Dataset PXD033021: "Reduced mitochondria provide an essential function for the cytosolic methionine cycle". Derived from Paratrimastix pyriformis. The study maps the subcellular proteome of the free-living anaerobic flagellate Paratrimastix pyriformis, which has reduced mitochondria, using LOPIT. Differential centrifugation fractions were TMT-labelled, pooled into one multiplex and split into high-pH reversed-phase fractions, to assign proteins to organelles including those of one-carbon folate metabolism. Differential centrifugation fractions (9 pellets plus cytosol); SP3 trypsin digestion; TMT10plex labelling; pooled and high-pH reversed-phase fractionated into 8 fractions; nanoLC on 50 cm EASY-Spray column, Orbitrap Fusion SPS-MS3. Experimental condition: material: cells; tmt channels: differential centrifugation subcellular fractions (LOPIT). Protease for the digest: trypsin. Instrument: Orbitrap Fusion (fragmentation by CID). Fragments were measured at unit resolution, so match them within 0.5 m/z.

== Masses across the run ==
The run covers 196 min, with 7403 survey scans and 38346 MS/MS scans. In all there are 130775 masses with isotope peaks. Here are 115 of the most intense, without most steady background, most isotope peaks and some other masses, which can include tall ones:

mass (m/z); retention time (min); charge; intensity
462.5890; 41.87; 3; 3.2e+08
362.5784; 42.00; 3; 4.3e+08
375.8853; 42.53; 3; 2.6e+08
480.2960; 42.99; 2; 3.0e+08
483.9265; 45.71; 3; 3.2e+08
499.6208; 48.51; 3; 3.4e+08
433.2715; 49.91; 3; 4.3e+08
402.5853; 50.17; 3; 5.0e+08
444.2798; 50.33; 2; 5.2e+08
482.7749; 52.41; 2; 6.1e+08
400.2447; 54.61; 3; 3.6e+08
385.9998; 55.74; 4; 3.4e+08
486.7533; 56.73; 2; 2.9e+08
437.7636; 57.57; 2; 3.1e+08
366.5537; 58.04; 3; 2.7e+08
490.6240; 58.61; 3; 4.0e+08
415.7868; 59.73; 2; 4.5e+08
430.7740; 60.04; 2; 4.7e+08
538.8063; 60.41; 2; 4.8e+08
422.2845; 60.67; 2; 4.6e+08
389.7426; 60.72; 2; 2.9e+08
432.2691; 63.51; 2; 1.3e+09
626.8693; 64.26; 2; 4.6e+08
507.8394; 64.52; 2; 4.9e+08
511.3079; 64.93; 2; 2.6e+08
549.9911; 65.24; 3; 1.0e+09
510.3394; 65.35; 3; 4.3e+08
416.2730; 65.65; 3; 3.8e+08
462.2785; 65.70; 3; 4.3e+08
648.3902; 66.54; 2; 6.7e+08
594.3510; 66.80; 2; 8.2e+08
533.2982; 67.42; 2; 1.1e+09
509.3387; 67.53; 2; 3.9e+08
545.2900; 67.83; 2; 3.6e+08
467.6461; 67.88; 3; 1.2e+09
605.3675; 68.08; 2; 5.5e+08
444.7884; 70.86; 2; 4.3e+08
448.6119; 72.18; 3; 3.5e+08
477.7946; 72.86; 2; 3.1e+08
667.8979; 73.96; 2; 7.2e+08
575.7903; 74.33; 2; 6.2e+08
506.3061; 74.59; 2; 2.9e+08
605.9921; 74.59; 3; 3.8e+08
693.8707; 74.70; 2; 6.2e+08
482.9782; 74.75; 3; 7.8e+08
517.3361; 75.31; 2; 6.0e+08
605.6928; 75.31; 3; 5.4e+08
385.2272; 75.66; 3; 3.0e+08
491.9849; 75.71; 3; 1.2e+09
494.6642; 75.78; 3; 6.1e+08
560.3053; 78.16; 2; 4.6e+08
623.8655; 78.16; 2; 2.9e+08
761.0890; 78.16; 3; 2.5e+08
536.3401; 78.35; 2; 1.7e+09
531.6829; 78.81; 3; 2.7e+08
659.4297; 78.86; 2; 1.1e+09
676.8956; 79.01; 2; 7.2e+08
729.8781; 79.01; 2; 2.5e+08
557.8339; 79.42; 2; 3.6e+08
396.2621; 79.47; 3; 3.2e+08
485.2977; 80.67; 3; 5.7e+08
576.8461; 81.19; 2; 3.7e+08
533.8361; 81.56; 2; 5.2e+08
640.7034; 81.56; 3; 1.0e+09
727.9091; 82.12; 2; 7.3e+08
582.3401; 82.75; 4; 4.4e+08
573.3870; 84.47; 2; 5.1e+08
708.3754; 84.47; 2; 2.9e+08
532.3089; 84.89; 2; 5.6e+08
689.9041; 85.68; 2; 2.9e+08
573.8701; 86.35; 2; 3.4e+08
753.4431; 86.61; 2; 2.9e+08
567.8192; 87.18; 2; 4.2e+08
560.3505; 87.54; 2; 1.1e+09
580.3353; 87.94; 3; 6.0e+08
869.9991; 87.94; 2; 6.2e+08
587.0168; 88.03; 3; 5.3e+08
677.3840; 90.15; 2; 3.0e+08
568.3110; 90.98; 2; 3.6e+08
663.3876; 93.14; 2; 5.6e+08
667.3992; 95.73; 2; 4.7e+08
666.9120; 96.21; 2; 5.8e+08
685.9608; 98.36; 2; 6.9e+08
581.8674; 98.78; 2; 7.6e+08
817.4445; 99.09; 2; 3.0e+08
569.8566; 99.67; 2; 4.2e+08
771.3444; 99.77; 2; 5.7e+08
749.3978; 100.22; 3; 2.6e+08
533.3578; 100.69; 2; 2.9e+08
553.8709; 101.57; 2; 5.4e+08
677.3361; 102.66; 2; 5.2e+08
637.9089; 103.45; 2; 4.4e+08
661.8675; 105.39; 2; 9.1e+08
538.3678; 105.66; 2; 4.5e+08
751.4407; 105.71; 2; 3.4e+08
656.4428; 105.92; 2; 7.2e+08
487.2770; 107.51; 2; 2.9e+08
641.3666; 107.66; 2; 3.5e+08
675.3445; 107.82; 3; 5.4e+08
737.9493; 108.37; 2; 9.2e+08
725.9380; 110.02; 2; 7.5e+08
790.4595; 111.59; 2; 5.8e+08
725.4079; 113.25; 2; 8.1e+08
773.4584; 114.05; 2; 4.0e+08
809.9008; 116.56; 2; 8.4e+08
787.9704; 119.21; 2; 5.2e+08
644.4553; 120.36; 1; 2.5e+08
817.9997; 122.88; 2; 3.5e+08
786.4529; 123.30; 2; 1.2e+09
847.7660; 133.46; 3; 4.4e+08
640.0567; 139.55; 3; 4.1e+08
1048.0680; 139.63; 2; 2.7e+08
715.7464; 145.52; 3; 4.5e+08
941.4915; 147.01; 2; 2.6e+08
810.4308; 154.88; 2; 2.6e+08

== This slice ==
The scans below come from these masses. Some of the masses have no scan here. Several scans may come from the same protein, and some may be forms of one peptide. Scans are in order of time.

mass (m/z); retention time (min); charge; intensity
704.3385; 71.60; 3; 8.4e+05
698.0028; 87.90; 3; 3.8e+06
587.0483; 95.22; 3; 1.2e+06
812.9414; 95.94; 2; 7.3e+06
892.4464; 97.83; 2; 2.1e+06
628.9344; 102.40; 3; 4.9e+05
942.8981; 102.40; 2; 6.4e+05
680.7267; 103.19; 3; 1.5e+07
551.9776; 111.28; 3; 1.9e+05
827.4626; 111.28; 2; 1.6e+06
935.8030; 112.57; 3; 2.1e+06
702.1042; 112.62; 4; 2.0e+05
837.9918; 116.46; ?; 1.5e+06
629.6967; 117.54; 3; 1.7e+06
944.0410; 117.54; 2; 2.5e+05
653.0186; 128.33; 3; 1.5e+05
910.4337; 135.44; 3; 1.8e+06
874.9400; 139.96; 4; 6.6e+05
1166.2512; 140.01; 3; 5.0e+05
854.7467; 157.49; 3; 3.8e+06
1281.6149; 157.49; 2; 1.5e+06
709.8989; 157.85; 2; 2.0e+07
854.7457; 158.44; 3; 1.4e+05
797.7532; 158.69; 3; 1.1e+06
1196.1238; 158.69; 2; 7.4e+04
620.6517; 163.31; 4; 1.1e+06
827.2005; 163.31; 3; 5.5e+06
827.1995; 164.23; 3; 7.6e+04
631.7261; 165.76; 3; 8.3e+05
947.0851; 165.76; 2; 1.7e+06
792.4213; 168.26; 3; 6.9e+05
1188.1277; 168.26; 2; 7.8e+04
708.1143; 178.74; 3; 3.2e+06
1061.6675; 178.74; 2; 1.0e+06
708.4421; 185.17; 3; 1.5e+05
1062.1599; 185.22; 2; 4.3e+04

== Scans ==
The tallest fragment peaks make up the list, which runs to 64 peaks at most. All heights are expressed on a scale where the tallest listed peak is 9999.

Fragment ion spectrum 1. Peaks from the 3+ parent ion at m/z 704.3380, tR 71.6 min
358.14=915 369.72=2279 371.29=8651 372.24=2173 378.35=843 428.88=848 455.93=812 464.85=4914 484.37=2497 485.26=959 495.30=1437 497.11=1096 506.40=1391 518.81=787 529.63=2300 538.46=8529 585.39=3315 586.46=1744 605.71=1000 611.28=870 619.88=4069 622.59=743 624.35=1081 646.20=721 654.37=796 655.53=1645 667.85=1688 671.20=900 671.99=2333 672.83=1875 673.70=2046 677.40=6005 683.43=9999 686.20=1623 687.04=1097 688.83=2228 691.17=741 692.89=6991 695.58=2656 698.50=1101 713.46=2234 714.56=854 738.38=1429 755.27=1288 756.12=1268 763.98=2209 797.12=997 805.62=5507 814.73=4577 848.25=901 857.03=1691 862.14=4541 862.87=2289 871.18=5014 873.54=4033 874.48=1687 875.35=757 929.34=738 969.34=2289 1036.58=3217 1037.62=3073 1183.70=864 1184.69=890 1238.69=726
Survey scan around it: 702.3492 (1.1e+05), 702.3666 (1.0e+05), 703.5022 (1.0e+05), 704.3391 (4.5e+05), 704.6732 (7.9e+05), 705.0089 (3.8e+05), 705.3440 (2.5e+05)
Ions assigned: y3 at 371.29; y4 at 484.37; y5 at 585.39; y6 at 713.46; y7 at 873.54; y8 at 1036.58; y8^2 at 518.81; y9 at 1183.70; b1 at 358.14; b2 at 495.30; b3 at 624.35; b4 at 738.38; b4^2 at 369.72; b5^2 at 464.85; b6^2 at 538.46; b7 at 1238.69; b7^2 at 619.88; b9^2 at 763.98; b10^2 at 814.73; b11^2 at 871.18; b10-H2O^2 at 805.62; b11-H2O^2 at 862.14; parent-H2O^3 at 698.50; y3+i at 372.24; y4+i at 485.26; y6+i at 714.56; y7+i at 874.48
Best candidate: [TMT6plex]-QHENW[Trp->Kynurenin]M[Oxidation]YC[Carbamidomethyl]QTLPVR
Estimated probability: 90%

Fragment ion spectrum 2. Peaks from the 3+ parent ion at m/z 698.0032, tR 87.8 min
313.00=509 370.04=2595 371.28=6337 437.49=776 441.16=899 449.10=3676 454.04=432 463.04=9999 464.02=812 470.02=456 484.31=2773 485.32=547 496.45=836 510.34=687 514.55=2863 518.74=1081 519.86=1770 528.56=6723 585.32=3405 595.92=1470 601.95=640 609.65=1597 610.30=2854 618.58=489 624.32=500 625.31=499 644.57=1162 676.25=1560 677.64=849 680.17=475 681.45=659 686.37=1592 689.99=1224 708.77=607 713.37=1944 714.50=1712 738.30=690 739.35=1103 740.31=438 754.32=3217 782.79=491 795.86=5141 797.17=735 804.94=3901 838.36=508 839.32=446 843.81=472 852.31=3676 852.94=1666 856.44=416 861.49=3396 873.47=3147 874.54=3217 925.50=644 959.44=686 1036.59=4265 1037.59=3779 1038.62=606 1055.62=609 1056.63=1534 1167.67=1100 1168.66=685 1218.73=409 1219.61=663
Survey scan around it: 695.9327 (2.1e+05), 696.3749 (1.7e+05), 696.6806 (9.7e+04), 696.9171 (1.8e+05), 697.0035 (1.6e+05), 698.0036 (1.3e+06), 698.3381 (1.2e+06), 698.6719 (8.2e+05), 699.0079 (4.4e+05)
Relative to scan 1, this peptide measures about 19.00 Da lighter. Shared peaks include that scan's b4^2, y3, y4, y5, y6, y7, y8 and y8^2. Shifted by that mass, divided by the ion's charge: scan 1's b7 to 1219.61, b7^2 to 610.30, b9^2 to 754.32, b10^2 to 804.94, b11^2 to 861.49.
Ions assigned: y3 at 371.28; y4 at 484.31; y5 at 585.32; y6 at 713.37; y7 at 873.47; y7^2 at 437.49; y8 at 1036.59; y8^2 at 518.74; y9 at 1167.67; y10^2 at 677.64; b3 at 625.31; b4 at 739.35; b4^2 at 370.04; b5 at 925.50; b7 at 1219.61; b7^2 at 610.30; b9^2 at 754.32; b10^2 at 804.94; b11^2 at 861.49; b13^2 at 959.44; y7-NH3 at 856.44; b8-H2O^2 at 681.45; b10-H2O^2 at 795.86; y4+i at 485.32; b4+i at 740.31; y9+i at 1168.66
Best candidate: [TMT6plex]-Q[Deamidated]HENWMYC[Carbamidomethyl]QTLPVR
Estimated probability: 85%
Lower-ranked matches: [TMT6plex]-QHEN[Deamidated]WMYC[Carbamidomethyl]QTLPVR, probability 10%

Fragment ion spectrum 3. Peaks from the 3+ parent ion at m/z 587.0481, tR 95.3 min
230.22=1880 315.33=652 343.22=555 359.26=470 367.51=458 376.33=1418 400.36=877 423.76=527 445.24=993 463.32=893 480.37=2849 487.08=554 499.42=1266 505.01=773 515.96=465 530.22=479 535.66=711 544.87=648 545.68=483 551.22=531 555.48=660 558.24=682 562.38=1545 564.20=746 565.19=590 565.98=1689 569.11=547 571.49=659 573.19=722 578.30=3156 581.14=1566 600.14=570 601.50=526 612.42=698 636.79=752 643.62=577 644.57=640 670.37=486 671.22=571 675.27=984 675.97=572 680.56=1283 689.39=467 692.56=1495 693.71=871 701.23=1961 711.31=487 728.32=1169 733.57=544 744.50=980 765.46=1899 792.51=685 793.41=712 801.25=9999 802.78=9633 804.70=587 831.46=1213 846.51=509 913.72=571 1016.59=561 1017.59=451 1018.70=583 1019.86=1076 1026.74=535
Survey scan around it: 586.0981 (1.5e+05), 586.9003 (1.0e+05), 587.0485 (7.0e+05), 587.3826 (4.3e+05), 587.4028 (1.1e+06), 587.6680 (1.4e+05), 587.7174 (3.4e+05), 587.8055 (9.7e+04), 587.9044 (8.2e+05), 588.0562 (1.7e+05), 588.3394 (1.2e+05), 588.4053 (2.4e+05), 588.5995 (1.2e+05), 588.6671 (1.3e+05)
Ions assigned: y1 at 376.33; y2 at 733.57; y3 at 846.51; y4^2 at 480.37; y5^2 at 544.87; y6^2 at 601.50; y8^2 at 701.23; b3 at 558.24; b7 at 1026.74; b8^2 at 692.56; a3 at 530.22; parent-H2O^3 at 581.14
Best candidate: [TMT6plex]-EQAIELLK[TMT6plex]K[TMT6plex]
Estimated probability: 99%

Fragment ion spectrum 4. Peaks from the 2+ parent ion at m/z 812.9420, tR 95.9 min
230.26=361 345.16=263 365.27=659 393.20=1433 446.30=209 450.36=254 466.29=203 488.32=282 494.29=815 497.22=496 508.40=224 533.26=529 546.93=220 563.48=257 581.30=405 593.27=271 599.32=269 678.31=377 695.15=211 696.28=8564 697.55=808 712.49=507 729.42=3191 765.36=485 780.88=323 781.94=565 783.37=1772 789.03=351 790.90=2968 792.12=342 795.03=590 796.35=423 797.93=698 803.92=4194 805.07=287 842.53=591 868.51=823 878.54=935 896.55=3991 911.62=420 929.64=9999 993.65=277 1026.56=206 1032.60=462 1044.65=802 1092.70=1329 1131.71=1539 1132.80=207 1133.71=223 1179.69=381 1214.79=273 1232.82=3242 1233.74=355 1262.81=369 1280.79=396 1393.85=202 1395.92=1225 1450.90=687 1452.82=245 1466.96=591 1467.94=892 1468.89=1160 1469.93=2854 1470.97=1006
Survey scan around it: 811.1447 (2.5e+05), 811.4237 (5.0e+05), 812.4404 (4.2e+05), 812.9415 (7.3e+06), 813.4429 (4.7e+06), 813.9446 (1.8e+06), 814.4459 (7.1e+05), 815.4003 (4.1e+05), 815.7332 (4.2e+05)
Ions assigned: y3 at 345.16; y4 at 446.30; y5 at 533.26; y7 at 729.42; y8 at 842.53; y9 at 929.64; y10 at 1044.65; y11 at 1131.71; y12 at 1232.82; b1 at 393.20; b2 at 494.29; b3 at 581.30; b4 at 696.28; b5 at 783.37; b6 at 896.55; b7 at 993.65; b8 at 1092.70; b9 at 1179.69; b10 at 1280.79; b11 at 1393.85; b12 at 1450.90; y7-NH3 at 712.49; y9-H2O at 911.62; y10-H2O at 1026.56; y12-H2O at 1214.79; b3-H2O at 563.48; b4-H2O at 678.31; b5-H2O at 765.36; b6-H2O at 878.54; b10-H2O at 1262.81; a2 at 466.29; a6 at 868.51; parent-H2O^2 at 803.92; y11+i at 1132.80; y12+i at 1233.74
Best candidate: [TMT6plex]-YTSDSLPVSTLGR
Estimated probability: 99%

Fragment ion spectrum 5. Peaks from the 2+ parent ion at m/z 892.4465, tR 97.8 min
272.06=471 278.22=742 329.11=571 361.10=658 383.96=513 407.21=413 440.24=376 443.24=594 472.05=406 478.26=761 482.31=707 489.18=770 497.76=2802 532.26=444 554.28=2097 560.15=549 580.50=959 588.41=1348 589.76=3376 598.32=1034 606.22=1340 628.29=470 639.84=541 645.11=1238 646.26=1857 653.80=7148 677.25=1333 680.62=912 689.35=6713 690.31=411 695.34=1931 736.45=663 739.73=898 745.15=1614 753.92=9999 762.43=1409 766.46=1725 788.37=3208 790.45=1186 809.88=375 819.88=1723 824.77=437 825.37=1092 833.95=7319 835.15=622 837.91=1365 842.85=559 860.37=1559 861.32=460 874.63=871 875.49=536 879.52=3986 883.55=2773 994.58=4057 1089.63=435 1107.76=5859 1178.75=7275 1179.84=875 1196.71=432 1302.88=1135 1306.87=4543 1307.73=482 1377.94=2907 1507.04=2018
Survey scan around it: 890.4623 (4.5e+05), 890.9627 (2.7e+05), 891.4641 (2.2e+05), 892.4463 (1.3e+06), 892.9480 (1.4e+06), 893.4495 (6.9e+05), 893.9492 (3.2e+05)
Ions assigned: y2 at 278.22; y3 at 407.21; y4 at 478.26; y5 at 606.22; y6 at 677.25; y7 at 790.45; b2 at 443.24; b3 at 580.50; b4 at 695.34; b5 at 766.46; b6 at 879.52; b7 at 994.58; b8 at 1107.76; b9 at 1178.75; b10 at 1306.87; b11 at 1377.94; b11^2 at 689.35; b12 at 1507.04; b12^2 at 753.92; b13^2 at 833.95; y5-H2O at 588.41; parent-H2O^2 at 883.55; b9+i at 1179.84; b10+i at 1307.73
Best candidate: [TMT6plex]-VNHDAIDLAQAEC[Carbamidomethyl]V
Estimated probability: 99%

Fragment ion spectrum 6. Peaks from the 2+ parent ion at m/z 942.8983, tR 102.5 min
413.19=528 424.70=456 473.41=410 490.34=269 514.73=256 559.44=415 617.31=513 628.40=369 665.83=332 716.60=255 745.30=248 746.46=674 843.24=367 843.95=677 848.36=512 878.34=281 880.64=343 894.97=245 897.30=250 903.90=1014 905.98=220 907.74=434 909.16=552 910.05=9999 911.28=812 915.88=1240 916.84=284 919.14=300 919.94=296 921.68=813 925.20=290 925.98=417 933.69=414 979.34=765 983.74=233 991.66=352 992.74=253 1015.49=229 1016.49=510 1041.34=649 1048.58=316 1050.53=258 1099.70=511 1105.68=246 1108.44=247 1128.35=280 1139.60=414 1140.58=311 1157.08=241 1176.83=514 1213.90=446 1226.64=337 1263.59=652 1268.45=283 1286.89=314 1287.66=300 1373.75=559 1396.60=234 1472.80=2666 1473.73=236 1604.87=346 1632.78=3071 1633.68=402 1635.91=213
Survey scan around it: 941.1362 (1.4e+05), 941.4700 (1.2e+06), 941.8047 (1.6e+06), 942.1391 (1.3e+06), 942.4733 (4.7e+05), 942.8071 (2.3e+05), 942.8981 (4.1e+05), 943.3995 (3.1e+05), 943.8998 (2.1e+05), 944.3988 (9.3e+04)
Ions assigned: y3 at 413.19; y6 at 746.46; y9 at 1108.44; y10 at 1268.45; y11 at 1396.60; b3 at 617.31; b5 at 848.36; b7 at 1139.60; b8 at 1226.64; b9 at 1373.75; b10 at 1472.80; b11 at 1632.78; b7+i at 1140.58; b10+i at 1473.73; b11+i at 1633.68
Best candidate: [TMT6plex]-C[Carbamidomethyl]VQC[Carbamidomethyl]AMC[Carbamidomethyl]SFVC[Carbamidomethyl]PH
Estimated probability: 99%

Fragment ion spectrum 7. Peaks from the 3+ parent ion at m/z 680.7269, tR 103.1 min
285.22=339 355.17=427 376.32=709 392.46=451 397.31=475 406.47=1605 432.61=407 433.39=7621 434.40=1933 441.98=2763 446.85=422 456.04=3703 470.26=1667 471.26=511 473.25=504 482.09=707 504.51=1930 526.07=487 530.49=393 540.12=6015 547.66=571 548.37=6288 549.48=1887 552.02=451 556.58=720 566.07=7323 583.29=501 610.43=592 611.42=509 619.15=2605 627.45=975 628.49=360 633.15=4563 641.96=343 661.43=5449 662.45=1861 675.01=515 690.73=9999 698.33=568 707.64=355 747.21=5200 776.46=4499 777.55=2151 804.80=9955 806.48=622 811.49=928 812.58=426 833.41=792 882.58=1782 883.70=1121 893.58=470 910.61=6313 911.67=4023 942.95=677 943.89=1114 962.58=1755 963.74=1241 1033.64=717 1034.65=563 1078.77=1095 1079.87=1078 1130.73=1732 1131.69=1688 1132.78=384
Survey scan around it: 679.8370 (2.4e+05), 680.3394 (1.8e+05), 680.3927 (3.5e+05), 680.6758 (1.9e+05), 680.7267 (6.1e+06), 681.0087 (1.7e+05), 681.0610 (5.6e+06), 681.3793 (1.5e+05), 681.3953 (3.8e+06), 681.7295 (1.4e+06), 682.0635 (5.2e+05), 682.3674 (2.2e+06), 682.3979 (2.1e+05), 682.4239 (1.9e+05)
Ions assigned: y1 at 376.32; y2 at 433.39; y3 at 548.37; y4 at 661.43; y5 at 776.46; y6 at 962.58; y7 at 1033.64; y8 at 1130.73; y8^2 at 566.07; b4 at 627.45; b6 at 811.49; b6^2 at 406.47; b7 at 910.61; b7^2 at 456.04; b8^2 at 504.51; b9 at 1078.77; b9^2 at 540.12; b10^2 at 633.15; b11^2 at 690.73; b12^2 at 747.21; b13^2 at 804.80; b4-NH3 at 610.43; b7-NH3 at 893.58; b7-H2O^2 at 446.85; y2+i at 434.40; y3+i at 549.48; b4+i at 628.49; y4+i at 662.45; y5+i at 777.55; b6+i at 812.58; b7+i at 911.67; y6+i at 963.74; y7+i at 1034.65
Best candidate: [TMT6plex]-RGLAPSVPAWDLN[Deamidated]GK[TMT6plex]
Estimated probability: 99%

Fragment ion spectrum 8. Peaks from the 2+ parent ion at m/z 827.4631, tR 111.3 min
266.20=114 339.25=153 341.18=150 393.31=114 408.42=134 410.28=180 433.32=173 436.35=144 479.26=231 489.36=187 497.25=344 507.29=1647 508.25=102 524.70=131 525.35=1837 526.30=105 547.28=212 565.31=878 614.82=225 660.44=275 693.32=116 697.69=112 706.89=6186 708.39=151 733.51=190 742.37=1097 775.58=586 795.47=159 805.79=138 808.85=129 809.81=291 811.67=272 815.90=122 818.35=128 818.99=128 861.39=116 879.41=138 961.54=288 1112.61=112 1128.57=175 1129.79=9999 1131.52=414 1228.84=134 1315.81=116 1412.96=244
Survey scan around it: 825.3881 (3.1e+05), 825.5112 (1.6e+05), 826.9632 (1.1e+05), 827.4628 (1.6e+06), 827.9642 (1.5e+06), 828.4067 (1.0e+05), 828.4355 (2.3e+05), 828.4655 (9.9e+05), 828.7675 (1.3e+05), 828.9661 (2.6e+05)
Ions assigned: y2 at 433.32; y3 at 547.28; y4 at 660.44; y5 at 775.58; y6 at 961.54; y8 at 1129.79; y8^2 at 565.31; y9^2 at 614.82; y11 at 1412.96; y11^2 at 706.89; y12^2 at 742.37; b6 at 525.35; b6-H2O at 507.29; a6 at 497.25; b6-H2O+i at 508.25; b6+i at 526.30
Best candidate: GLAPSVPAWDLNGK[TMT6plex]
Estimated probability: 99%

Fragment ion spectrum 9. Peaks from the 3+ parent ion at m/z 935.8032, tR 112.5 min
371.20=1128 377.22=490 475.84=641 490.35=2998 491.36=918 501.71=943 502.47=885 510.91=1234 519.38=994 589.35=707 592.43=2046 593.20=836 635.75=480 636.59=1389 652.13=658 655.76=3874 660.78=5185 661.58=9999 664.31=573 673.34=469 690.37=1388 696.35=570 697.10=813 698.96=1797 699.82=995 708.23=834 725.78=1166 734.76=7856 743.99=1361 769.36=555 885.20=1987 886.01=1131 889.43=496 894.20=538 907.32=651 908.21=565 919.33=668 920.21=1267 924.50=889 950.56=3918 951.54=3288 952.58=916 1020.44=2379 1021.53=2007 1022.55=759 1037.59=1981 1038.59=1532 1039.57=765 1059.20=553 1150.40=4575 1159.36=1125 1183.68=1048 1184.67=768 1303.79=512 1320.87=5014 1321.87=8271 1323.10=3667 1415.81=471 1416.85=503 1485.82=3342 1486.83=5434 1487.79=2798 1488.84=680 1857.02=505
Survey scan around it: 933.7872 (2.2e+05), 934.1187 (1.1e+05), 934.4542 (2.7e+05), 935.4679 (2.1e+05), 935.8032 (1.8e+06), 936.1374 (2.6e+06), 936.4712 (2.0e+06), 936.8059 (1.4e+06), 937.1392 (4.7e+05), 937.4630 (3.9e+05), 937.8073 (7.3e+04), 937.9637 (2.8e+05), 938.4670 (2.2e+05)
Ions assigned: y2 at 490.35; y3 at 589.35; y4 at 690.37; y6 at 950.56; y6^2 at 475.84; y7 at 1037.59; y7^2 at 519.38; y9 at 1320.87; y9^2 at 660.78; y10^2 at 696.35; b7 at 907.32; b8 at 1020.44; b8^2 at 510.91; b9 at 1183.68; b9^2 at 592.43; b11^2 at 664.31; b12^2 at 708.23; b13 at 1485.82; b15^2 at 885.20; y4-NH3 at 673.34; y9-NH3 at 1303.79; b7-H2O at 889.43; b12-H2O^2 at 698.96; b16-H2O^2 at 919.33; y2+i at 491.36; y7+i at 1038.59; b9+i at 1184.67
Best candidate: [TMT6plex]-NATGC[Carbamidomethyl]SSIYSGSAPWSPYTVNK[TMT6plex]
Estimated probability: 90%

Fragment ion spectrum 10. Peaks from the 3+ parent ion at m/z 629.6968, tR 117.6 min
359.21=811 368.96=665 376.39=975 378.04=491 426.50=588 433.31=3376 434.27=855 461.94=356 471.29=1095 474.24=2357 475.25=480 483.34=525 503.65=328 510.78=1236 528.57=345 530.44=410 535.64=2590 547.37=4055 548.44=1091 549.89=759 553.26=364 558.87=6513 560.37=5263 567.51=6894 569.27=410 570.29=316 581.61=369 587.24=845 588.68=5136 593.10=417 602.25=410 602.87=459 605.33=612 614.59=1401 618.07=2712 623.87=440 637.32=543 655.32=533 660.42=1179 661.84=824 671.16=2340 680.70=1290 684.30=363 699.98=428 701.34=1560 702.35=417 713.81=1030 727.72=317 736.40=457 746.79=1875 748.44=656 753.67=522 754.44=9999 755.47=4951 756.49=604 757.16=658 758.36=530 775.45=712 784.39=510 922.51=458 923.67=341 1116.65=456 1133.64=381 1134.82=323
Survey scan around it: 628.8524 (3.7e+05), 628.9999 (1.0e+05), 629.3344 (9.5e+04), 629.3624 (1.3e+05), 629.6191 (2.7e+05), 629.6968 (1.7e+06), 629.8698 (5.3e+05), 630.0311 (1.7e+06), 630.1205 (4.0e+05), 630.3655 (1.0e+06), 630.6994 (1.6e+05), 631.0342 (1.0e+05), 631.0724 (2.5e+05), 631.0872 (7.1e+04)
Relative to scan 8, this peptide measures about 233.16 Da heavier. Recurring here: scan 8's y2, y3, y4 and y5.
Ions assigned: y1 at 376.39; y2 at 433.31; y3 at 547.37; y4 at 660.42; y5 at 775.45; y8 at 1133.64; y8^2 at 567.51; b3 at 471.29; b5 at 655.32; b6 at 754.44; b8 at 922.51; b8^2 at 461.94; b10^2 at 614.59; b11^2 at 671.16; y1-NH3 at 359.21; b10-H2O^2 at 605.33; b11-H2O^2 at 661.84; y2+i at 434.27; y3+i at 548.44; b6+i at 755.47; b8+i at 923.67; y8+i at 1134.82
Best candidate: [TMT6plex]-GLAPSVPAW[Trp->Kynurenin]DLNGK[TMT6plex]
Estimated probability: 90%

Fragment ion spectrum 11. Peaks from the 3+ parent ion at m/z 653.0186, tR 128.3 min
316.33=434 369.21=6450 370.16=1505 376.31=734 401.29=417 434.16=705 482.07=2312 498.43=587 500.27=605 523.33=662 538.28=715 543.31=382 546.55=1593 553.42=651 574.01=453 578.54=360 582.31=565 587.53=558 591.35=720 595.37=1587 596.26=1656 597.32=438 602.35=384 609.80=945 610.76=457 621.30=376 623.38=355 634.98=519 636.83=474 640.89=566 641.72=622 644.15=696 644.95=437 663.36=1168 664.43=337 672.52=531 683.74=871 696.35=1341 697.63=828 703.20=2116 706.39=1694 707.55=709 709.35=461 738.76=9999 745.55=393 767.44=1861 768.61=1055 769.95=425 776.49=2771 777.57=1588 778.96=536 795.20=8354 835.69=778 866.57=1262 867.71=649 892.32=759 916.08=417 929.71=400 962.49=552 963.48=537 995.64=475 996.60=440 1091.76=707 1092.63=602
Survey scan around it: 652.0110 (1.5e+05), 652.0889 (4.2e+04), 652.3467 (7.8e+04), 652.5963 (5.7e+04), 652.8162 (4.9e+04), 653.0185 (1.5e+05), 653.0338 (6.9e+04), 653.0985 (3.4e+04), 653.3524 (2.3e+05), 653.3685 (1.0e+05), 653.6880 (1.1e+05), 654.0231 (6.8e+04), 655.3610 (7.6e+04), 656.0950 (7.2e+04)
Ions assigned: y3 at 369.21; y4 at 482.07; y5 at 553.42; b3 at 543.31; b4 at 706.39; b9^2 at 609.80; b11^2 at 703.20; b12^2 at 738.76; b13^2 at 795.20; y3+i at 370.16; b4+i at 707.55
Best candidate: [TMT6plex]-ELAYPASWADAALPPR
Estimated probability: 85%

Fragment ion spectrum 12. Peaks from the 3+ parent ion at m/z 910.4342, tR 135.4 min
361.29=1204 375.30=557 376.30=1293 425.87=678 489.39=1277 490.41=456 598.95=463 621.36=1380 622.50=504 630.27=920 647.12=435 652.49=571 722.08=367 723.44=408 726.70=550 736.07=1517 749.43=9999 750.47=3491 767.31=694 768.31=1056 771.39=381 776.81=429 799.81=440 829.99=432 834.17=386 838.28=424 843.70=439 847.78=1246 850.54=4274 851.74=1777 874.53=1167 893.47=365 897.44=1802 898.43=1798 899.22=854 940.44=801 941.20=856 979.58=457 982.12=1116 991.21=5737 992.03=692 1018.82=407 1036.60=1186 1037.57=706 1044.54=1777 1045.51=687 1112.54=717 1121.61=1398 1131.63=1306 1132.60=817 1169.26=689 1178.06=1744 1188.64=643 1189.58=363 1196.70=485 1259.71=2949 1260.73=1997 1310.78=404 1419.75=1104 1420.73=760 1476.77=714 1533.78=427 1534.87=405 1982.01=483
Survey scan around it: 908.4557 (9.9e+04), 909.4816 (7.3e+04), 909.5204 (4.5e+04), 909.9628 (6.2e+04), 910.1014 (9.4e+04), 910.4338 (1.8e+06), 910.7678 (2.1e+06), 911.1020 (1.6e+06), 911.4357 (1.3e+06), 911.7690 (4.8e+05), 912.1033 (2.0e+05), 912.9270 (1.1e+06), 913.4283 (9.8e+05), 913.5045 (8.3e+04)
Ions assigned: y1 at 376.30; y2 at 489.39; y3 at 652.49; y4 at 749.43; y4^2 at 375.30; y5 at 850.54; y5^2 at 425.87; y6 at 979.58; y7 at 1036.60; y8 at 1196.70; y8^2 at 598.95; y10 at 1310.78; y11^2 at 736.07; y12^2 at 771.39; y13^2 at 799.81; y14^2 at 843.70; b1 at 361.29; b3 at 621.36; b4 at 768.31; b5 at 897.44; b6 at 1044.54; b7 at 1131.63; b8 at 1188.64; b9 at 1259.71; b9^2 at 630.27; b10 at 1419.75; b11 at 1476.77; b12 at 1533.78; b12^2 at 767.31; b13^2 at 847.78; b15^2 at 940.44; b16^2 at 991.21; b13-H2O^2 at 838.28; b3+i at 622.50; y4+i at 750.47; y5+i at 851.74; y7+i at 1037.57; b6+i at 1045.51; b7+i at 1132.60; b8+i at 1189.58; b9+i at 1260.73; b10+i at 1420.73; b12+i at 1534.87
Best candidate: [TMT6plex]-MPYFEFSGAC[Carbamidomethyl]GGC[Carbamidomethyl]GETPYLK[TMT6plex]
Estimated probability: 99%

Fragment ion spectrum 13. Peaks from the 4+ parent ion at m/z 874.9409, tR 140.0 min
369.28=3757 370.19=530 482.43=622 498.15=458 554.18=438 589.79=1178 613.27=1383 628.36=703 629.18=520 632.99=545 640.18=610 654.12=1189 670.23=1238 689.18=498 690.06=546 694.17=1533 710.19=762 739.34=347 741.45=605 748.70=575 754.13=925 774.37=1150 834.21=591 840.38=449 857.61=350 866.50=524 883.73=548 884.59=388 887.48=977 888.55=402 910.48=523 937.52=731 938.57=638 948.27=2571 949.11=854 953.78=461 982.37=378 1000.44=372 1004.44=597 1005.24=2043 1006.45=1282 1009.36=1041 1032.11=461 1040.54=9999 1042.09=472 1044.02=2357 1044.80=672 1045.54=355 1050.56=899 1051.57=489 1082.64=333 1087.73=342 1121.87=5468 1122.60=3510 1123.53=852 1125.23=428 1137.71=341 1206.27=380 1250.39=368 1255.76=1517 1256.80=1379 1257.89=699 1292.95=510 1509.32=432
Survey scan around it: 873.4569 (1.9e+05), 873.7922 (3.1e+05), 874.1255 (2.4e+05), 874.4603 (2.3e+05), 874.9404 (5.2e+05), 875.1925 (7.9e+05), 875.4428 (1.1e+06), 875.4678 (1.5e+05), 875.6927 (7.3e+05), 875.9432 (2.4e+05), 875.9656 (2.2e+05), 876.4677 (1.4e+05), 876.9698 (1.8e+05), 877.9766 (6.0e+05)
Ions assigned: y3 at 369.28; y4 at 482.43; y7 at 739.34; y9 at 1000.44; y12 at 1255.76; y12^2 at 628.36; y16^2 at 866.50; b9^2 at 589.79; b10^2 at 654.12; b12^2 at 754.13; b15^2 at 948.27; b16^2 at 1004.44; b18^2 at 1121.87; y12+i at 1256.80
Best candidate: [TMT6plex]-VNHDAIDLAQAEC[Carbamidomethyl]VELAYPASW[Trp->Kynurenin]ADAALPPR
Estimated probability: 85%

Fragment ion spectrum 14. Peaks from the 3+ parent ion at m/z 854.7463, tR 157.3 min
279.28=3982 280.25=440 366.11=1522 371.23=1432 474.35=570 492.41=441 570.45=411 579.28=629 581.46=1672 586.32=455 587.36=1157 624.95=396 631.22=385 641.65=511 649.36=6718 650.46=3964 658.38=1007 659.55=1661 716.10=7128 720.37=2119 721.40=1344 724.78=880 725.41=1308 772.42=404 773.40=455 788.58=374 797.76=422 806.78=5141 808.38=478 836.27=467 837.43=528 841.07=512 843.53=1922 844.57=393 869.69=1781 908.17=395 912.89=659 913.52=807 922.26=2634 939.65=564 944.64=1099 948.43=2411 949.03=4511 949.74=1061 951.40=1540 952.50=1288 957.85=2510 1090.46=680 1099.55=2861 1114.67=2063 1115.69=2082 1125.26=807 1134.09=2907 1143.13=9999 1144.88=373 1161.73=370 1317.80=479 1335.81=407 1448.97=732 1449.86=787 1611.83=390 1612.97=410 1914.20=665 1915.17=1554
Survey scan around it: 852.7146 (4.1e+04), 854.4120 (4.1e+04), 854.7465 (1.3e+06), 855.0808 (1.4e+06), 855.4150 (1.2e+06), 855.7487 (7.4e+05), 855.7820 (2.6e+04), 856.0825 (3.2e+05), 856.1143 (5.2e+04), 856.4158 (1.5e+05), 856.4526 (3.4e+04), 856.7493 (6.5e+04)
Ions assigned: y2 at 279.28; y3 at 366.11; y5 at 649.36; y6 at 720.37; y9 at 951.40; y10 at 1114.67; b2 at 474.35; b3 at 587.36; b4 at 658.38; b5 at 772.42; b6 at 843.53; b7 at 944.64; b9 at 1161.73; b9^2 at 581.46; b10^2 at 624.95; b11 at 1335.81; b12 at 1448.97; b12^2 at 724.78; b13 at 1611.83; b13^2 at 806.78; b16^2 at 922.26; b17 at 1914.20; b17^2 at 957.85; y5-H2O at 631.22; b11-H2O at 1317.80; b11-H2O^2 at 659.55; b12-H2O^2 at 716.10; b14-H2O^2 at 841.07; b15-H2O^2 at 869.69; b16-H2O^2 at 912.89; b17-H2O^2 at 948.43; b6+i at 844.57; b12+i at 1449.86; b13+i at 1612.97
Best candidate: [TMT6plex]-MIIANATGC[Carbamidomethyl]SSIYSGSAPWSPY
Estimated probability: 99%

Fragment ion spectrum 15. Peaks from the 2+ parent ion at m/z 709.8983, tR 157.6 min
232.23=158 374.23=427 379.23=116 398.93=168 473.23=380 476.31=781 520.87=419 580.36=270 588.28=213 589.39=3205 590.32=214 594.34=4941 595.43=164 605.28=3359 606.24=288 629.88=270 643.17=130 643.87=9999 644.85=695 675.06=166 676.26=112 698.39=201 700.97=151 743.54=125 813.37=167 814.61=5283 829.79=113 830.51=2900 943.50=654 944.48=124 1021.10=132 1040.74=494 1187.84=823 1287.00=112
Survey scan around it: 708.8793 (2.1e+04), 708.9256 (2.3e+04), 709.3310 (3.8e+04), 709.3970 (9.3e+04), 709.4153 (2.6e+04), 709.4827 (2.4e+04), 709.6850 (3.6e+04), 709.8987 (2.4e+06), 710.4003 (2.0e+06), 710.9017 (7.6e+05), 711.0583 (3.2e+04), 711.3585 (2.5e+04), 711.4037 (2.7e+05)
Ions assigned: y2 at 232.23; y3 at 379.23; y5 at 605.28; y8 at 830.51; y9 at 943.50; b2 at 476.31; b3 at 589.39; b5 at 743.54; b6 at 814.61; b8 at 1040.74; b9 at 1187.84; y5-NH3 at 588.28; b3+i at 590.32; y5+i at 606.24; y9+i at 944.48
Best candidate: [TMT6plex]-FVLPGAPEFVN
Estimated probability: 99%

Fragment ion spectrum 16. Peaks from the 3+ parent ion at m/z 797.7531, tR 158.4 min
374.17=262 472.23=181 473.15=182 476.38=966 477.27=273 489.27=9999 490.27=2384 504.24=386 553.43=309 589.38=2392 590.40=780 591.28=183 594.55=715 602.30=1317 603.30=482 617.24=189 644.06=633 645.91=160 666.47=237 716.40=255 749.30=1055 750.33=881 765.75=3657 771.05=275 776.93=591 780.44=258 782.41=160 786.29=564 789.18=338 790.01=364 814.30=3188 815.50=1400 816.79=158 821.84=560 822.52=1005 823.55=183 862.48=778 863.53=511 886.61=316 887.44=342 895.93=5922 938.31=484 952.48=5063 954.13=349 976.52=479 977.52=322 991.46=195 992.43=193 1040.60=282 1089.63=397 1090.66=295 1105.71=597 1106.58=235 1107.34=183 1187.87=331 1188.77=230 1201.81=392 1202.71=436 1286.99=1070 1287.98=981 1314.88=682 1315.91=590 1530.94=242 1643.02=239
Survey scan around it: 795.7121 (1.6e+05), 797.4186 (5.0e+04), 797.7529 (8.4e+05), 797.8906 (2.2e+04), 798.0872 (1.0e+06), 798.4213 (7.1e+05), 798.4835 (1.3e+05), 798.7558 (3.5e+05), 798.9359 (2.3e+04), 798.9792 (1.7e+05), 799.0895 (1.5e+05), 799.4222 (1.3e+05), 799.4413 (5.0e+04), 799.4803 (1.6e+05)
Relative to scan 15, the neutral mass is about 972.46 Da heavier. The peaks in common include that scan's b2, b3, b6, b8 and b9.
Ions assigned: y4 at 489.27; y5 at 602.30; y6 at 749.30; y7 at 862.48; y8 at 991.46; y9 at 1105.71; y9^2 at 553.43; b2 at 476.38; b3 at 589.38; b6 at 814.30; b8 at 1040.60; b9 at 1187.87; b10 at 1286.99; b10^2 at 644.06; b12^2 at 765.75; b13 at 1643.02; b14^2 at 895.93; b15^2 at 952.48; y3-H2O at 374.17; y13-H2O^2 at 780.44; b14-H2O^2 at 886.61; b2+i at 477.27; y4+i at 490.27; b3+i at 590.40; y5+i at 603.30; y7+i at 863.53; y9+i at 1106.58; b9+i at 1188.77; b10+i at 1287.98
Best candidate: [TMT6plex]-FVLPGAPEFVNEIM[Oxidation]IPC[Carbamidomethyl]GR
Estimated probability: 99%

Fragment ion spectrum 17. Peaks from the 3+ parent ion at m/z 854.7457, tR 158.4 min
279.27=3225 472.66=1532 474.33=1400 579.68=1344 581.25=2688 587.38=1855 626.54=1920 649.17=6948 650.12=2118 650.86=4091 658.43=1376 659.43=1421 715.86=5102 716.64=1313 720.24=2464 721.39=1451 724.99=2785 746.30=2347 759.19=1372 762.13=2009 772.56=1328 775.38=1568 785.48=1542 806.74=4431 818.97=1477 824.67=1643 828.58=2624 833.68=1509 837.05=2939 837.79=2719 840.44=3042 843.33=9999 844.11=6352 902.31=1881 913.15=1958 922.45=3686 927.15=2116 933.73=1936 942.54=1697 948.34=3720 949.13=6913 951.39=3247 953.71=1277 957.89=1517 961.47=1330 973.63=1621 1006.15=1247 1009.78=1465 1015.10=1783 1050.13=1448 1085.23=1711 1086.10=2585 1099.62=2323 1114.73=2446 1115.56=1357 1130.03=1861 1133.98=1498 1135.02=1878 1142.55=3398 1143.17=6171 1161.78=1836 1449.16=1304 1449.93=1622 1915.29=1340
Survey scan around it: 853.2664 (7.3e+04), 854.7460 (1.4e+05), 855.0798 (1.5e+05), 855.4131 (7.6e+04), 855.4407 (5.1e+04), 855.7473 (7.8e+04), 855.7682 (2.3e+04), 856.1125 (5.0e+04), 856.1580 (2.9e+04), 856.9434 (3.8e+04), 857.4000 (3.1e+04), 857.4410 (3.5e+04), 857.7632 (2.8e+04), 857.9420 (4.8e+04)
Same precursor as scan 14. Shared peaks include scan 14's b9^2, b12^2, b13^2, b17^2, y2, y5, y6 and y9.
Ions assigned: y2 at 279.27; y5 at 649.17; y6 at 720.24; y9 at 951.39; b2 at 474.33; b3 at 587.38; b4 at 658.43; b6 at 843.33; b9 at 1161.78; b9^2 at 581.25; b12^2 at 724.99; b13^2 at 806.74; b17^2 at 957.89; b18^2 at 1006.15; b20^2 at 1142.55; b11-H2O^2 at 659.43; b12-H2O^2 at 715.86; b16-H2O^2 at 913.15; b17-H2O^2 at 948.34; y5+i at 650.12; y6+i at 721.39
Best candidate: [TMT6plex]-MIIANATGC[Carbamidomethyl]SSIYSGSAPWSPY
Estimated probability: 99%

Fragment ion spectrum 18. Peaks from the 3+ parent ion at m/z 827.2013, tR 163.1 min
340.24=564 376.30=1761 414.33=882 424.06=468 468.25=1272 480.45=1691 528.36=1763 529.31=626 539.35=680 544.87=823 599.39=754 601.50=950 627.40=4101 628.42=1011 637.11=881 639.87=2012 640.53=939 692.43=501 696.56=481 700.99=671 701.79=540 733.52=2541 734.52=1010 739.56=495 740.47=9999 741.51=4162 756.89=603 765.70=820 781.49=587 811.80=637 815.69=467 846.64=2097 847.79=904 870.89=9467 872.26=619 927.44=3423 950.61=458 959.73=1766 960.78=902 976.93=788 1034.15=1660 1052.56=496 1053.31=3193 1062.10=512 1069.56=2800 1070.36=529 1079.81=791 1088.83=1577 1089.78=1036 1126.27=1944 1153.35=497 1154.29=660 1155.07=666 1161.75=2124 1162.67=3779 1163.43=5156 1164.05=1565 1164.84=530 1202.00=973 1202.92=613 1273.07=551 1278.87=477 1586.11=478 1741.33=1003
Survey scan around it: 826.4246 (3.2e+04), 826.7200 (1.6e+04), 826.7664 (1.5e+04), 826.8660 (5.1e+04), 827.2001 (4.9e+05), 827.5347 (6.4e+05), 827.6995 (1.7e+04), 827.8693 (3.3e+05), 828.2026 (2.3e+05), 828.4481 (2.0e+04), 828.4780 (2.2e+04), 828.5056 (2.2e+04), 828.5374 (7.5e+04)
Relative to scan 3, this peptide measures about 720.46 Da heavier. Recurring here: scan 3's y1, y2, y3, y4^2, y5^2, y6^2 and y8^2. Shifted by that mass, divided by the ion's charge: scan 3's b3 to 1278.87 (b10 here), b8^2 to 1052.56 (b15^2 here).
Ions assigned: y1 at 376.30; y2 at 733.52; y3 at 846.64; y3^2 at 424.06; y4 at 959.73; y4^2 at 480.45; y5 at 1088.83; y5^2 at 544.87; y6 at 1202.00; y6^2 at 601.50; y7 at 1273.07; y7^2 at 637.11; y8^2 at 700.99; y9^2 at 765.70; y11^2 at 870.89; y12^2 at 927.44; y13^2 at 976.93; y14^2 at 1034.15; y15^2 at 1069.56; b2 at 414.33; b3 at 528.36; b4 at 627.40; b5 at 740.47; b7 at 950.61; b8 at 1079.81; b10 at 1278.87; b10^2 at 639.87; b11^2 at 696.56; b15^2 at 1052.56; a4 at 599.39; b3+i at 529.31; b4+i at 628.42; y2+i at 734.52; b5+i at 741.51; y3+i at 847.79; y4+i at 960.78; y5+i at 1089.78; y6+i at 1202.92
Best candidate: [TMT6plex]-LANVIPLEQAIELLK[TMT6plex]K[TMT6plex]
Estimated probability: 99%

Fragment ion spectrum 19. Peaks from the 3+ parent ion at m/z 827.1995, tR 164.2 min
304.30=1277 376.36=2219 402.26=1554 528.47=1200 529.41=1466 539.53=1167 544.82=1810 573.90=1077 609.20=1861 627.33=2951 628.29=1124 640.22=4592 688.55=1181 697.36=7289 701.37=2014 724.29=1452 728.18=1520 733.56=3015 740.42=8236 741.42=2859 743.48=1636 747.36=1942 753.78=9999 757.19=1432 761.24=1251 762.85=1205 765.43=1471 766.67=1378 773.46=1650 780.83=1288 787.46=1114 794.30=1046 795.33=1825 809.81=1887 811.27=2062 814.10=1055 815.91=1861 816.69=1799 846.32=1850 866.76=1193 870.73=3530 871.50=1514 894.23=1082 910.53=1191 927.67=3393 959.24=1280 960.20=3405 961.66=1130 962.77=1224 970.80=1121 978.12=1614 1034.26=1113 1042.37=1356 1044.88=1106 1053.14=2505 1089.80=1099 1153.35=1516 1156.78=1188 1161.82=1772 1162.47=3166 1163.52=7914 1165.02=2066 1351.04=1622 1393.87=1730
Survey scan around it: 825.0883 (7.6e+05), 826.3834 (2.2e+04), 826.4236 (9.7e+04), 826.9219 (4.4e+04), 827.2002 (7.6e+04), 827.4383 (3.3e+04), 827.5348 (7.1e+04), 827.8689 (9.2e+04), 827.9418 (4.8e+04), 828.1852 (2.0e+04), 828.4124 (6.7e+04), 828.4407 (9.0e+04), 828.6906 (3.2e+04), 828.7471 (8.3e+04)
Same precursor as scan 18. Recurring here: scan 18's b5, b10^2, y1, y2, y5^2, y8^2, y9^2 and y11^2.
Ions assigned: y1 at 376.36; y2 at 733.56; y5^2 at 544.82; y8^2 at 701.37; y9^2 at 765.43; y11^2 at 870.73; b3 at 528.47; b4 at 627.33; b5 at 740.42; b10^2 at 640.22; b12^2 at 761.24; b15^2 at 1053.14; b4+i at 628.29; b5+i at 741.42
Best candidate: [TMT6plex]-LANVIPLEQAIELLK[TMT6plex]K[TMT6plex]
Estimated probability: 99%

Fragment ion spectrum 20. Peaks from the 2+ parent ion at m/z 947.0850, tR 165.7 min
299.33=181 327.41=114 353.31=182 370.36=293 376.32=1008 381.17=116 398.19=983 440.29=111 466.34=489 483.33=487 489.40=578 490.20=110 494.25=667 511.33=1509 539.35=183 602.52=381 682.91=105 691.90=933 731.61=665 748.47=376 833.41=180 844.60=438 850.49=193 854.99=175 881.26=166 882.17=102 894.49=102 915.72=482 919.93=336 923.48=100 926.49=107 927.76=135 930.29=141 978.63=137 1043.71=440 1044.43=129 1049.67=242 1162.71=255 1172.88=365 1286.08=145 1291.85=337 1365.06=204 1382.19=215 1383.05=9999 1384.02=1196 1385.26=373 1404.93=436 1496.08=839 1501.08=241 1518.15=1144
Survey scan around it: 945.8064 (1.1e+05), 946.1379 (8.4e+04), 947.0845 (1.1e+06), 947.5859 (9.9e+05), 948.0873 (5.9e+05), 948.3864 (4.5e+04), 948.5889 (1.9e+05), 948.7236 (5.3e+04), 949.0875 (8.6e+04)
Ions assigned: y1 at 376.32; y2 at 489.40; y3 at 602.52; y4 at 731.61; y5 at 844.60; y6 at 915.72; y7 at 1043.71; y8 at 1172.88; y10 at 1383.05; y10^2 at 691.90; y11 at 1496.08; y11^2 at 748.47; b4 at 398.19; b5 at 511.33; b9 at 978.63; b10 at 1049.67; b11 at 1162.71; b12 at 1291.85; b13 at 1404.93; b14 at 1518.15; y10-H2O at 1365.06; b5-NH3 at 494.25; b14-NH3 at 1501.08; a4 at 370.36; a5 at 483.33; y2+i at 490.20; y10+i at 1384.02
Best candidate: LANVIPLEQAIELLK[TMT6plex]
Estimated probability: 99%

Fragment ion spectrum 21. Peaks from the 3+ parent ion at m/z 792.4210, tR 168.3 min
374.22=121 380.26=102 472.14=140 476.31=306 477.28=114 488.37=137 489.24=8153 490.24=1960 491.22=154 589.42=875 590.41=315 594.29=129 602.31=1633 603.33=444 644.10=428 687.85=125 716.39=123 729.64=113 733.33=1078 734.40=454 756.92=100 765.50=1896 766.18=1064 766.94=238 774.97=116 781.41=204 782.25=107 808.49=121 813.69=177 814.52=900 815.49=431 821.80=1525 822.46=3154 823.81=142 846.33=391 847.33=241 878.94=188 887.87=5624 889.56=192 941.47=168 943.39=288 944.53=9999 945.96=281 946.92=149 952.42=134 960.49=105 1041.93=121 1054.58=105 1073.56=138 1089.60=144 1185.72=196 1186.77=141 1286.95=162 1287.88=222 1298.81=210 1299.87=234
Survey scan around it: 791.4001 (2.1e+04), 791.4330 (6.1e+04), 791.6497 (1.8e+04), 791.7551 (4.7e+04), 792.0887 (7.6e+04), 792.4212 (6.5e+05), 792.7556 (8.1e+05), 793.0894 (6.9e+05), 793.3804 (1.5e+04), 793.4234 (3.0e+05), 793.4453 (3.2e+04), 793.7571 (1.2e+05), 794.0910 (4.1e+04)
Against scan 16, the neutral mass is about 16.00 Da lighter. Shared peaks include that scan's b2, b3, b6, b10^2, b12^2, y4 and y5. Shifted by that mass, divided by the ion's charge: that scan's b14^2 to 887.87, y6 to 733.33, y7 to 846.33.
Ions assigned: y4 at 489.24; y5 at 602.31; y6 at 733.33; y7 at 846.33; y13^2 at 781.41; b2 at 476.31; b3 at 589.42; b6 at 814.52; b10^2 at 644.10; b12^2 at 765.50; b13^2 at 821.80; b14^2 at 887.87; b2+i at 477.28; y4+i at 490.24; b3+i at 590.41; y5+i at 603.33; y6+i at 734.40; b6+i at 815.49; y7+i at 847.33
Best candidate: [TMT6plex]-FVLPGAPEFVNEIMIPC[Carbamidomethyl]GR
Estimated probability: 99%

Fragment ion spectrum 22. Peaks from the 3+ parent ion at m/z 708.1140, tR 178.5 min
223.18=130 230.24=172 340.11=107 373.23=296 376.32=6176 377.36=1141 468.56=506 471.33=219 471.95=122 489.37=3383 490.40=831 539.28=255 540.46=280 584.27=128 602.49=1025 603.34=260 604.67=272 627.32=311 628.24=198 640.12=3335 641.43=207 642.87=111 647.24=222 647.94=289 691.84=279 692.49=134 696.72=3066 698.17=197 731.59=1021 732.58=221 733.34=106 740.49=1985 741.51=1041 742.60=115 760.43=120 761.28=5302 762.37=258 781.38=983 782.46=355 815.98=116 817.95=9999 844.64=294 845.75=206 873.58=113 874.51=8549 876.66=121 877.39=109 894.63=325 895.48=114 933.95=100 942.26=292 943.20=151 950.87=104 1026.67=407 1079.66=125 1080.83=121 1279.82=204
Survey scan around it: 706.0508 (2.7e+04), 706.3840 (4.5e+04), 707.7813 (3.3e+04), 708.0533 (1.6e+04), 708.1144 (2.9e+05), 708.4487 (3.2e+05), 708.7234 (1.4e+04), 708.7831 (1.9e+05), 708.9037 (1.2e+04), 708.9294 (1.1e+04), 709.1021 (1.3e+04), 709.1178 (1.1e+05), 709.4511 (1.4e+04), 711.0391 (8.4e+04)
Relative to scan 20, the neutral mass is about 229.16 Da heavier. Recurring here: scan 20's y1, y2, y3, y4, y5 and y10^2. Shifted by that mass: scan 20's b4 to 627.32, b5 to 740.49.
Ions assigned: y1 at 376.32; y2 at 489.37; y3 at 602.49; y4 at 731.59; y5 at 844.64; y10^2 at 691.84; b4 at 627.32; b5 at 740.49; b8 at 1079.66; b8^2 at 540.46; b9^2 at 604.67; b10^2 at 640.12; b11^2 at 696.72; b12^2 at 761.28; b13^2 at 817.95; b14^2 at 874.51; y2-H2O at 471.33; y7-NH3 at 1026.67; y1+i at 377.36; y2+i at 490.40; y3+i at 603.34; y4+i at 732.58; b5+i at 741.51; y5+i at 845.75
Best candidate: [TMT6plex]-LANVIPLEQAIELLK[TMT6plex]
Estimated probability: 99%

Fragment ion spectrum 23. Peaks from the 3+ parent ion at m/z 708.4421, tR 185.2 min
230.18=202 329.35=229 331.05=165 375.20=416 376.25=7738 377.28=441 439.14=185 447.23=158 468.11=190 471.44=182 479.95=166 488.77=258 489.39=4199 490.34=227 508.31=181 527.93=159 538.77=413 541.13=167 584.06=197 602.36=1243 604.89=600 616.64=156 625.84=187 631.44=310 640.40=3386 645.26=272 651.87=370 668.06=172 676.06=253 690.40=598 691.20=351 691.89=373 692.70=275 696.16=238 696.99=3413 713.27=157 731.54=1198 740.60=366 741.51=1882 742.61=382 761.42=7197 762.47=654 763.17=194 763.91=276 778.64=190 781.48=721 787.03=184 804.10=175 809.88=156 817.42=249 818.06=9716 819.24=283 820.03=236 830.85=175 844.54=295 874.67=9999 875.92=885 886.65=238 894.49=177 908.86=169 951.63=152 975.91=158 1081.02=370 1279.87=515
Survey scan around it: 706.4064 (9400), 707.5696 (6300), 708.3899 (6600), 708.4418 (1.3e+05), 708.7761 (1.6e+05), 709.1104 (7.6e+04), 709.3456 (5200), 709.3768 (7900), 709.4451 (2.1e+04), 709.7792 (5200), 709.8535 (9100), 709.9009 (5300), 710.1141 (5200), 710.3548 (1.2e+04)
Relative to scan 22, this peptide measures about 0.98 Da heavier. Shared peaks include scan 22's b13^2, b14^2, y1, y2, y3, y4, y5 and y10^2.
Ions assigned: y1 at 376.25; y2 at 489.39; y3 at 602.36; y4 at 731.54; y5 at 844.54; y10^2 at 691.89; b5 at 741.51; b7 at 951.63; b9^2 at 604.89; b10 at 1279.87; b10^2 at 640.40; b11^2 at 696.99; b12^2 at 761.42; b13^2 at 818.06; b14^2 at 874.67; b10-H2O^2 at 631.44; y1+i at 377.28; y2+i at 490.34; b5+i at 742.61
Best candidate: [TMT6plex]-LAN[Deamidated]VIPLEQAIELLK[TMT6plex]
Estimated probability: 85%

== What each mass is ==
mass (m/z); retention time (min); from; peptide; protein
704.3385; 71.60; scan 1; [TMT6plex]-QHENW[Trp->Kynurenin]M[Oxidation]YC[Carbamidomethyl]QTLPVR; Pyruvate:ferredoxin oxidoreductase (A0ABQ8UHW7)
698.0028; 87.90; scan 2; [TMT6plex]-Q[Deamidated]HENWMYC[Carbamidomethyl]QTLPVR (site uncertain); Pyruvate:ferredoxin oxidoreductase (A0ABQ8UHW7)
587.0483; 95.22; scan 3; [TMT6plex]-EQAIELLK[TMT6plex]K[TMT6plex]; Pyruvate:ferredoxin oxidoreductase (A0ABQ8UHW7)
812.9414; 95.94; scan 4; [TMT6plex]-YTSDSLPVSTLGR; Pyruvate:ferredoxin oxidoreductase (A0ABQ8UHW7)
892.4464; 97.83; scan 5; [TMT6plex]-VNHDAIDLAQAEC[Carbamidomethyl]V; Pyruvate:ferredoxin oxidoreductase (A0ABQ8UHW7)
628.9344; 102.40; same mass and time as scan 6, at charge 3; [TMT6plex]-C[Carbamidomethyl]VQC[Carbamidomethyl]AMC[Carbamidomethyl]SFVC[Carbamidomethyl]PH; Pyruvate:ferredoxin oxidoreductase (A0ABQ8UHW7)
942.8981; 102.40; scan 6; [TMT6plex]-C[Carbamidomethyl]VQC[Carbamidomethyl]AMC[Carbamidomethyl]SFVC[Carbamidomethyl]PH; Pyruvate:ferredoxin oxidoreductase (A0ABQ8UHW7)
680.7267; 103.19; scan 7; [TMT6plex]-RGLAPSVPAWDLN[Deamidated]GK[TMT6plex]; Pyruvate:ferredoxin oxidoreductase (A0ABQ8UHW7)
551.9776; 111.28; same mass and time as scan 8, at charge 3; GLAPSVPAWDLNGK[TMT6plex]; Pyruvate:ferredoxin oxidoreductase (A0ABQ8UHW7)
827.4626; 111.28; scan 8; GLAPSVPAWDLNGK[TMT6plex]; Pyruvate:ferredoxin oxidoreductase (A0ABQ8UHW7)
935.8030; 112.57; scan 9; [TMT6plex]-NATGC[Carbamidomethyl]SSIYSGSAPWSPYTVNK[TMT6plex]; Pyruvate:ferredoxin oxidoreductase (A0ABQ8UHW7)
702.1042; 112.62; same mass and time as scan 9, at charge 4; [TMT6plex]-NATGC[Carbamidomethyl]SSIYSGSAPWSPYTVNK[TMT6plex]; Pyruvate:ferredoxin oxidoreductase (A0ABQ8UHW7)
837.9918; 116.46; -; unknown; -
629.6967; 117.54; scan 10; [TMT6plex]-GLAPSVPAW[Trp->Kynurenin]DLNGK[TMT6plex]; Pyruvate:ferredoxin oxidoreductase (A0ABQ8UHW7)
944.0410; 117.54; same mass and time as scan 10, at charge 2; [TMT6plex]-GLAPSVPAW[Trp->Kynurenin]DLNGK[TMT6plex]; Pyruvate:ferredoxin oxidoreductase (A0ABQ8UHW7)
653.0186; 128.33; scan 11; [TMT6plex]-ELAYPASWADAALPPR; Pyruvate:ferredoxin oxidoreductase (A0ABQ8UHW7)
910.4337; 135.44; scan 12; [TMT6plex]-MPYFEFSGAC[Carbamidomethyl]GGC[Carbamidomethyl]GETPYLK[TMT6plex]; Pyruvate:ferredoxin oxidoreductase (A0ABQ8UHW7)
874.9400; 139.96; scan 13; [TMT6plex]-VNHDAIDLAQAEC[Carbamidomethyl]VELAYPASW[Trp->Kynurenin]ADAALPPR; Pyruvate:ferredoxin oxidoreductase (A0ABQ8UHW7)
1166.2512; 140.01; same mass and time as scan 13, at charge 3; [TMT6plex]-VNHDAIDLAQAEC[Carbamidomethyl]VELAYPASW[Trp->Kynurenin]ADAALPPR; Pyruvate:ferredoxin oxidoreductase (A0ABQ8UHW7)
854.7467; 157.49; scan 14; [TMT6plex]-MIIANATGC[Carbamidomethyl]SSIYSGSAPWSPY; Pyruvate:ferredoxin oxidoreductase (A0ABQ8UHW7)
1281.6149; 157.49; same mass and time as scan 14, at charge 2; [TMT6plex]-MIIANATGC[Carbamidomethyl]SSIYSGSAPWSPY; Pyruvate:ferredoxin oxidoreductase (A0ABQ8UHW7)
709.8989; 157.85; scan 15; [TMT6plex]-FVLPGAPEFVN; Pyruvate:ferredoxin oxidoreductase (A0ABQ8UHW7)
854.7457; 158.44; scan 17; [TMT6plex]-MIIANATGC[Carbamidomethyl]SSIYSGSAPWSPY; Pyruvate:ferredoxin oxidoreductase (A0ABQ8UHW7)
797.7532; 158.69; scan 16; [TMT6plex]-FVLPGAPEFVNEIM[Oxidation]IPC[Carbamidomethyl]GR; Pyruvate:ferredoxin oxidoreductase (A0ABQ8UHW7)
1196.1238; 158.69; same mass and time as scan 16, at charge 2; [TMT6plex]-FVLPGAPEFVNEIM[Oxidation]IPC[Carbamidomethyl]GR; Pyruvate:ferredoxin oxidoreductase (A0ABQ8UHW7)
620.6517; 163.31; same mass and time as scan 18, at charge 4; [TMT6plex]-LANVIPLEQAIELLK[TMT6plex]K[TMT6plex]; Pyruvate:ferredoxin oxidoreductase (A0ABQ8UHW7)
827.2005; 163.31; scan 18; [TMT6plex]-LANVIPLEQAIELLK[TMT6plex]K[TMT6plex]; Pyruvate:ferredoxin oxidoreductase (A0ABQ8UHW7)
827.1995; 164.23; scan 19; [TMT6plex]-LANVIPLEQAIELLK[TMT6plex]K[TMT6plex]; Pyruvate:ferredoxin oxidoreductase (A0ABQ8UHW7)
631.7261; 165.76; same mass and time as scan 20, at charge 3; LANVIPLEQAIELLK[TMT6plex]; Pyruvate:ferredoxin oxidoreductase (A0ABQ8UHW7)
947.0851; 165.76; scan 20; LANVIPLEQAIELLK[TMT6plex]; Pyruvate:ferredoxin oxidoreductase (A0ABQ8UHW7)
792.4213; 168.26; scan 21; [TMT6plex]-FVLPGAPEFVNEIMIPC[Carbamidomethyl]GR; Pyruvate:ferredoxin oxidoreductase (A0ABQ8UHW7)
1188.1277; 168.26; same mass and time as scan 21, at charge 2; [TMT6plex]-FVLPGAPEFVNEIMIPC[Carbamidomethyl]GR; Pyruvate:ferredoxin oxidoreductase (A0ABQ8UHW7)
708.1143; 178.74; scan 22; [TMT6plex]-LANVIPLEQAIELLK[TMT6plex]; Pyruvate:ferredoxin oxidoreductase (A0ABQ8UHW7)
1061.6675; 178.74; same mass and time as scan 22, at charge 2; [TMT6plex]-LANVIPLEQAIELLK[TMT6plex]; Pyruvate:ferredoxin oxidoreductase (A0ABQ8UHW7)
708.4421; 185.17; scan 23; [TMT6plex]-LAN[Deamidated]VIPLEQAIELLK[TMT6plex]; Pyruvate:ferredoxin oxidoreductase (A0ABQ8UHW7)
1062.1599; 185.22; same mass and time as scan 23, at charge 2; [TMT6plex]-LAN[Deamidated]VIPLEQAIELLK[TMT6plex]; Pyruvate:ferredoxin oxidoreductase (A0ABQ8UHW7)

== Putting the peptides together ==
- Scans 1, 2, 3, 4, 5, 6, 7, 8, 9, 10, 11, 12, 13, 14, 15, 16, 17, 18, 19, 20, 21, 22 and 23: 16 peptides of Pyruvate:ferredoxin oxidoreductase (PAPYR_5359, A0ABQ8UHW7). These scans cover residues 568-583, 599-660, 677-704, 776-789, 809-828 and 838-863 of its 1200 residues.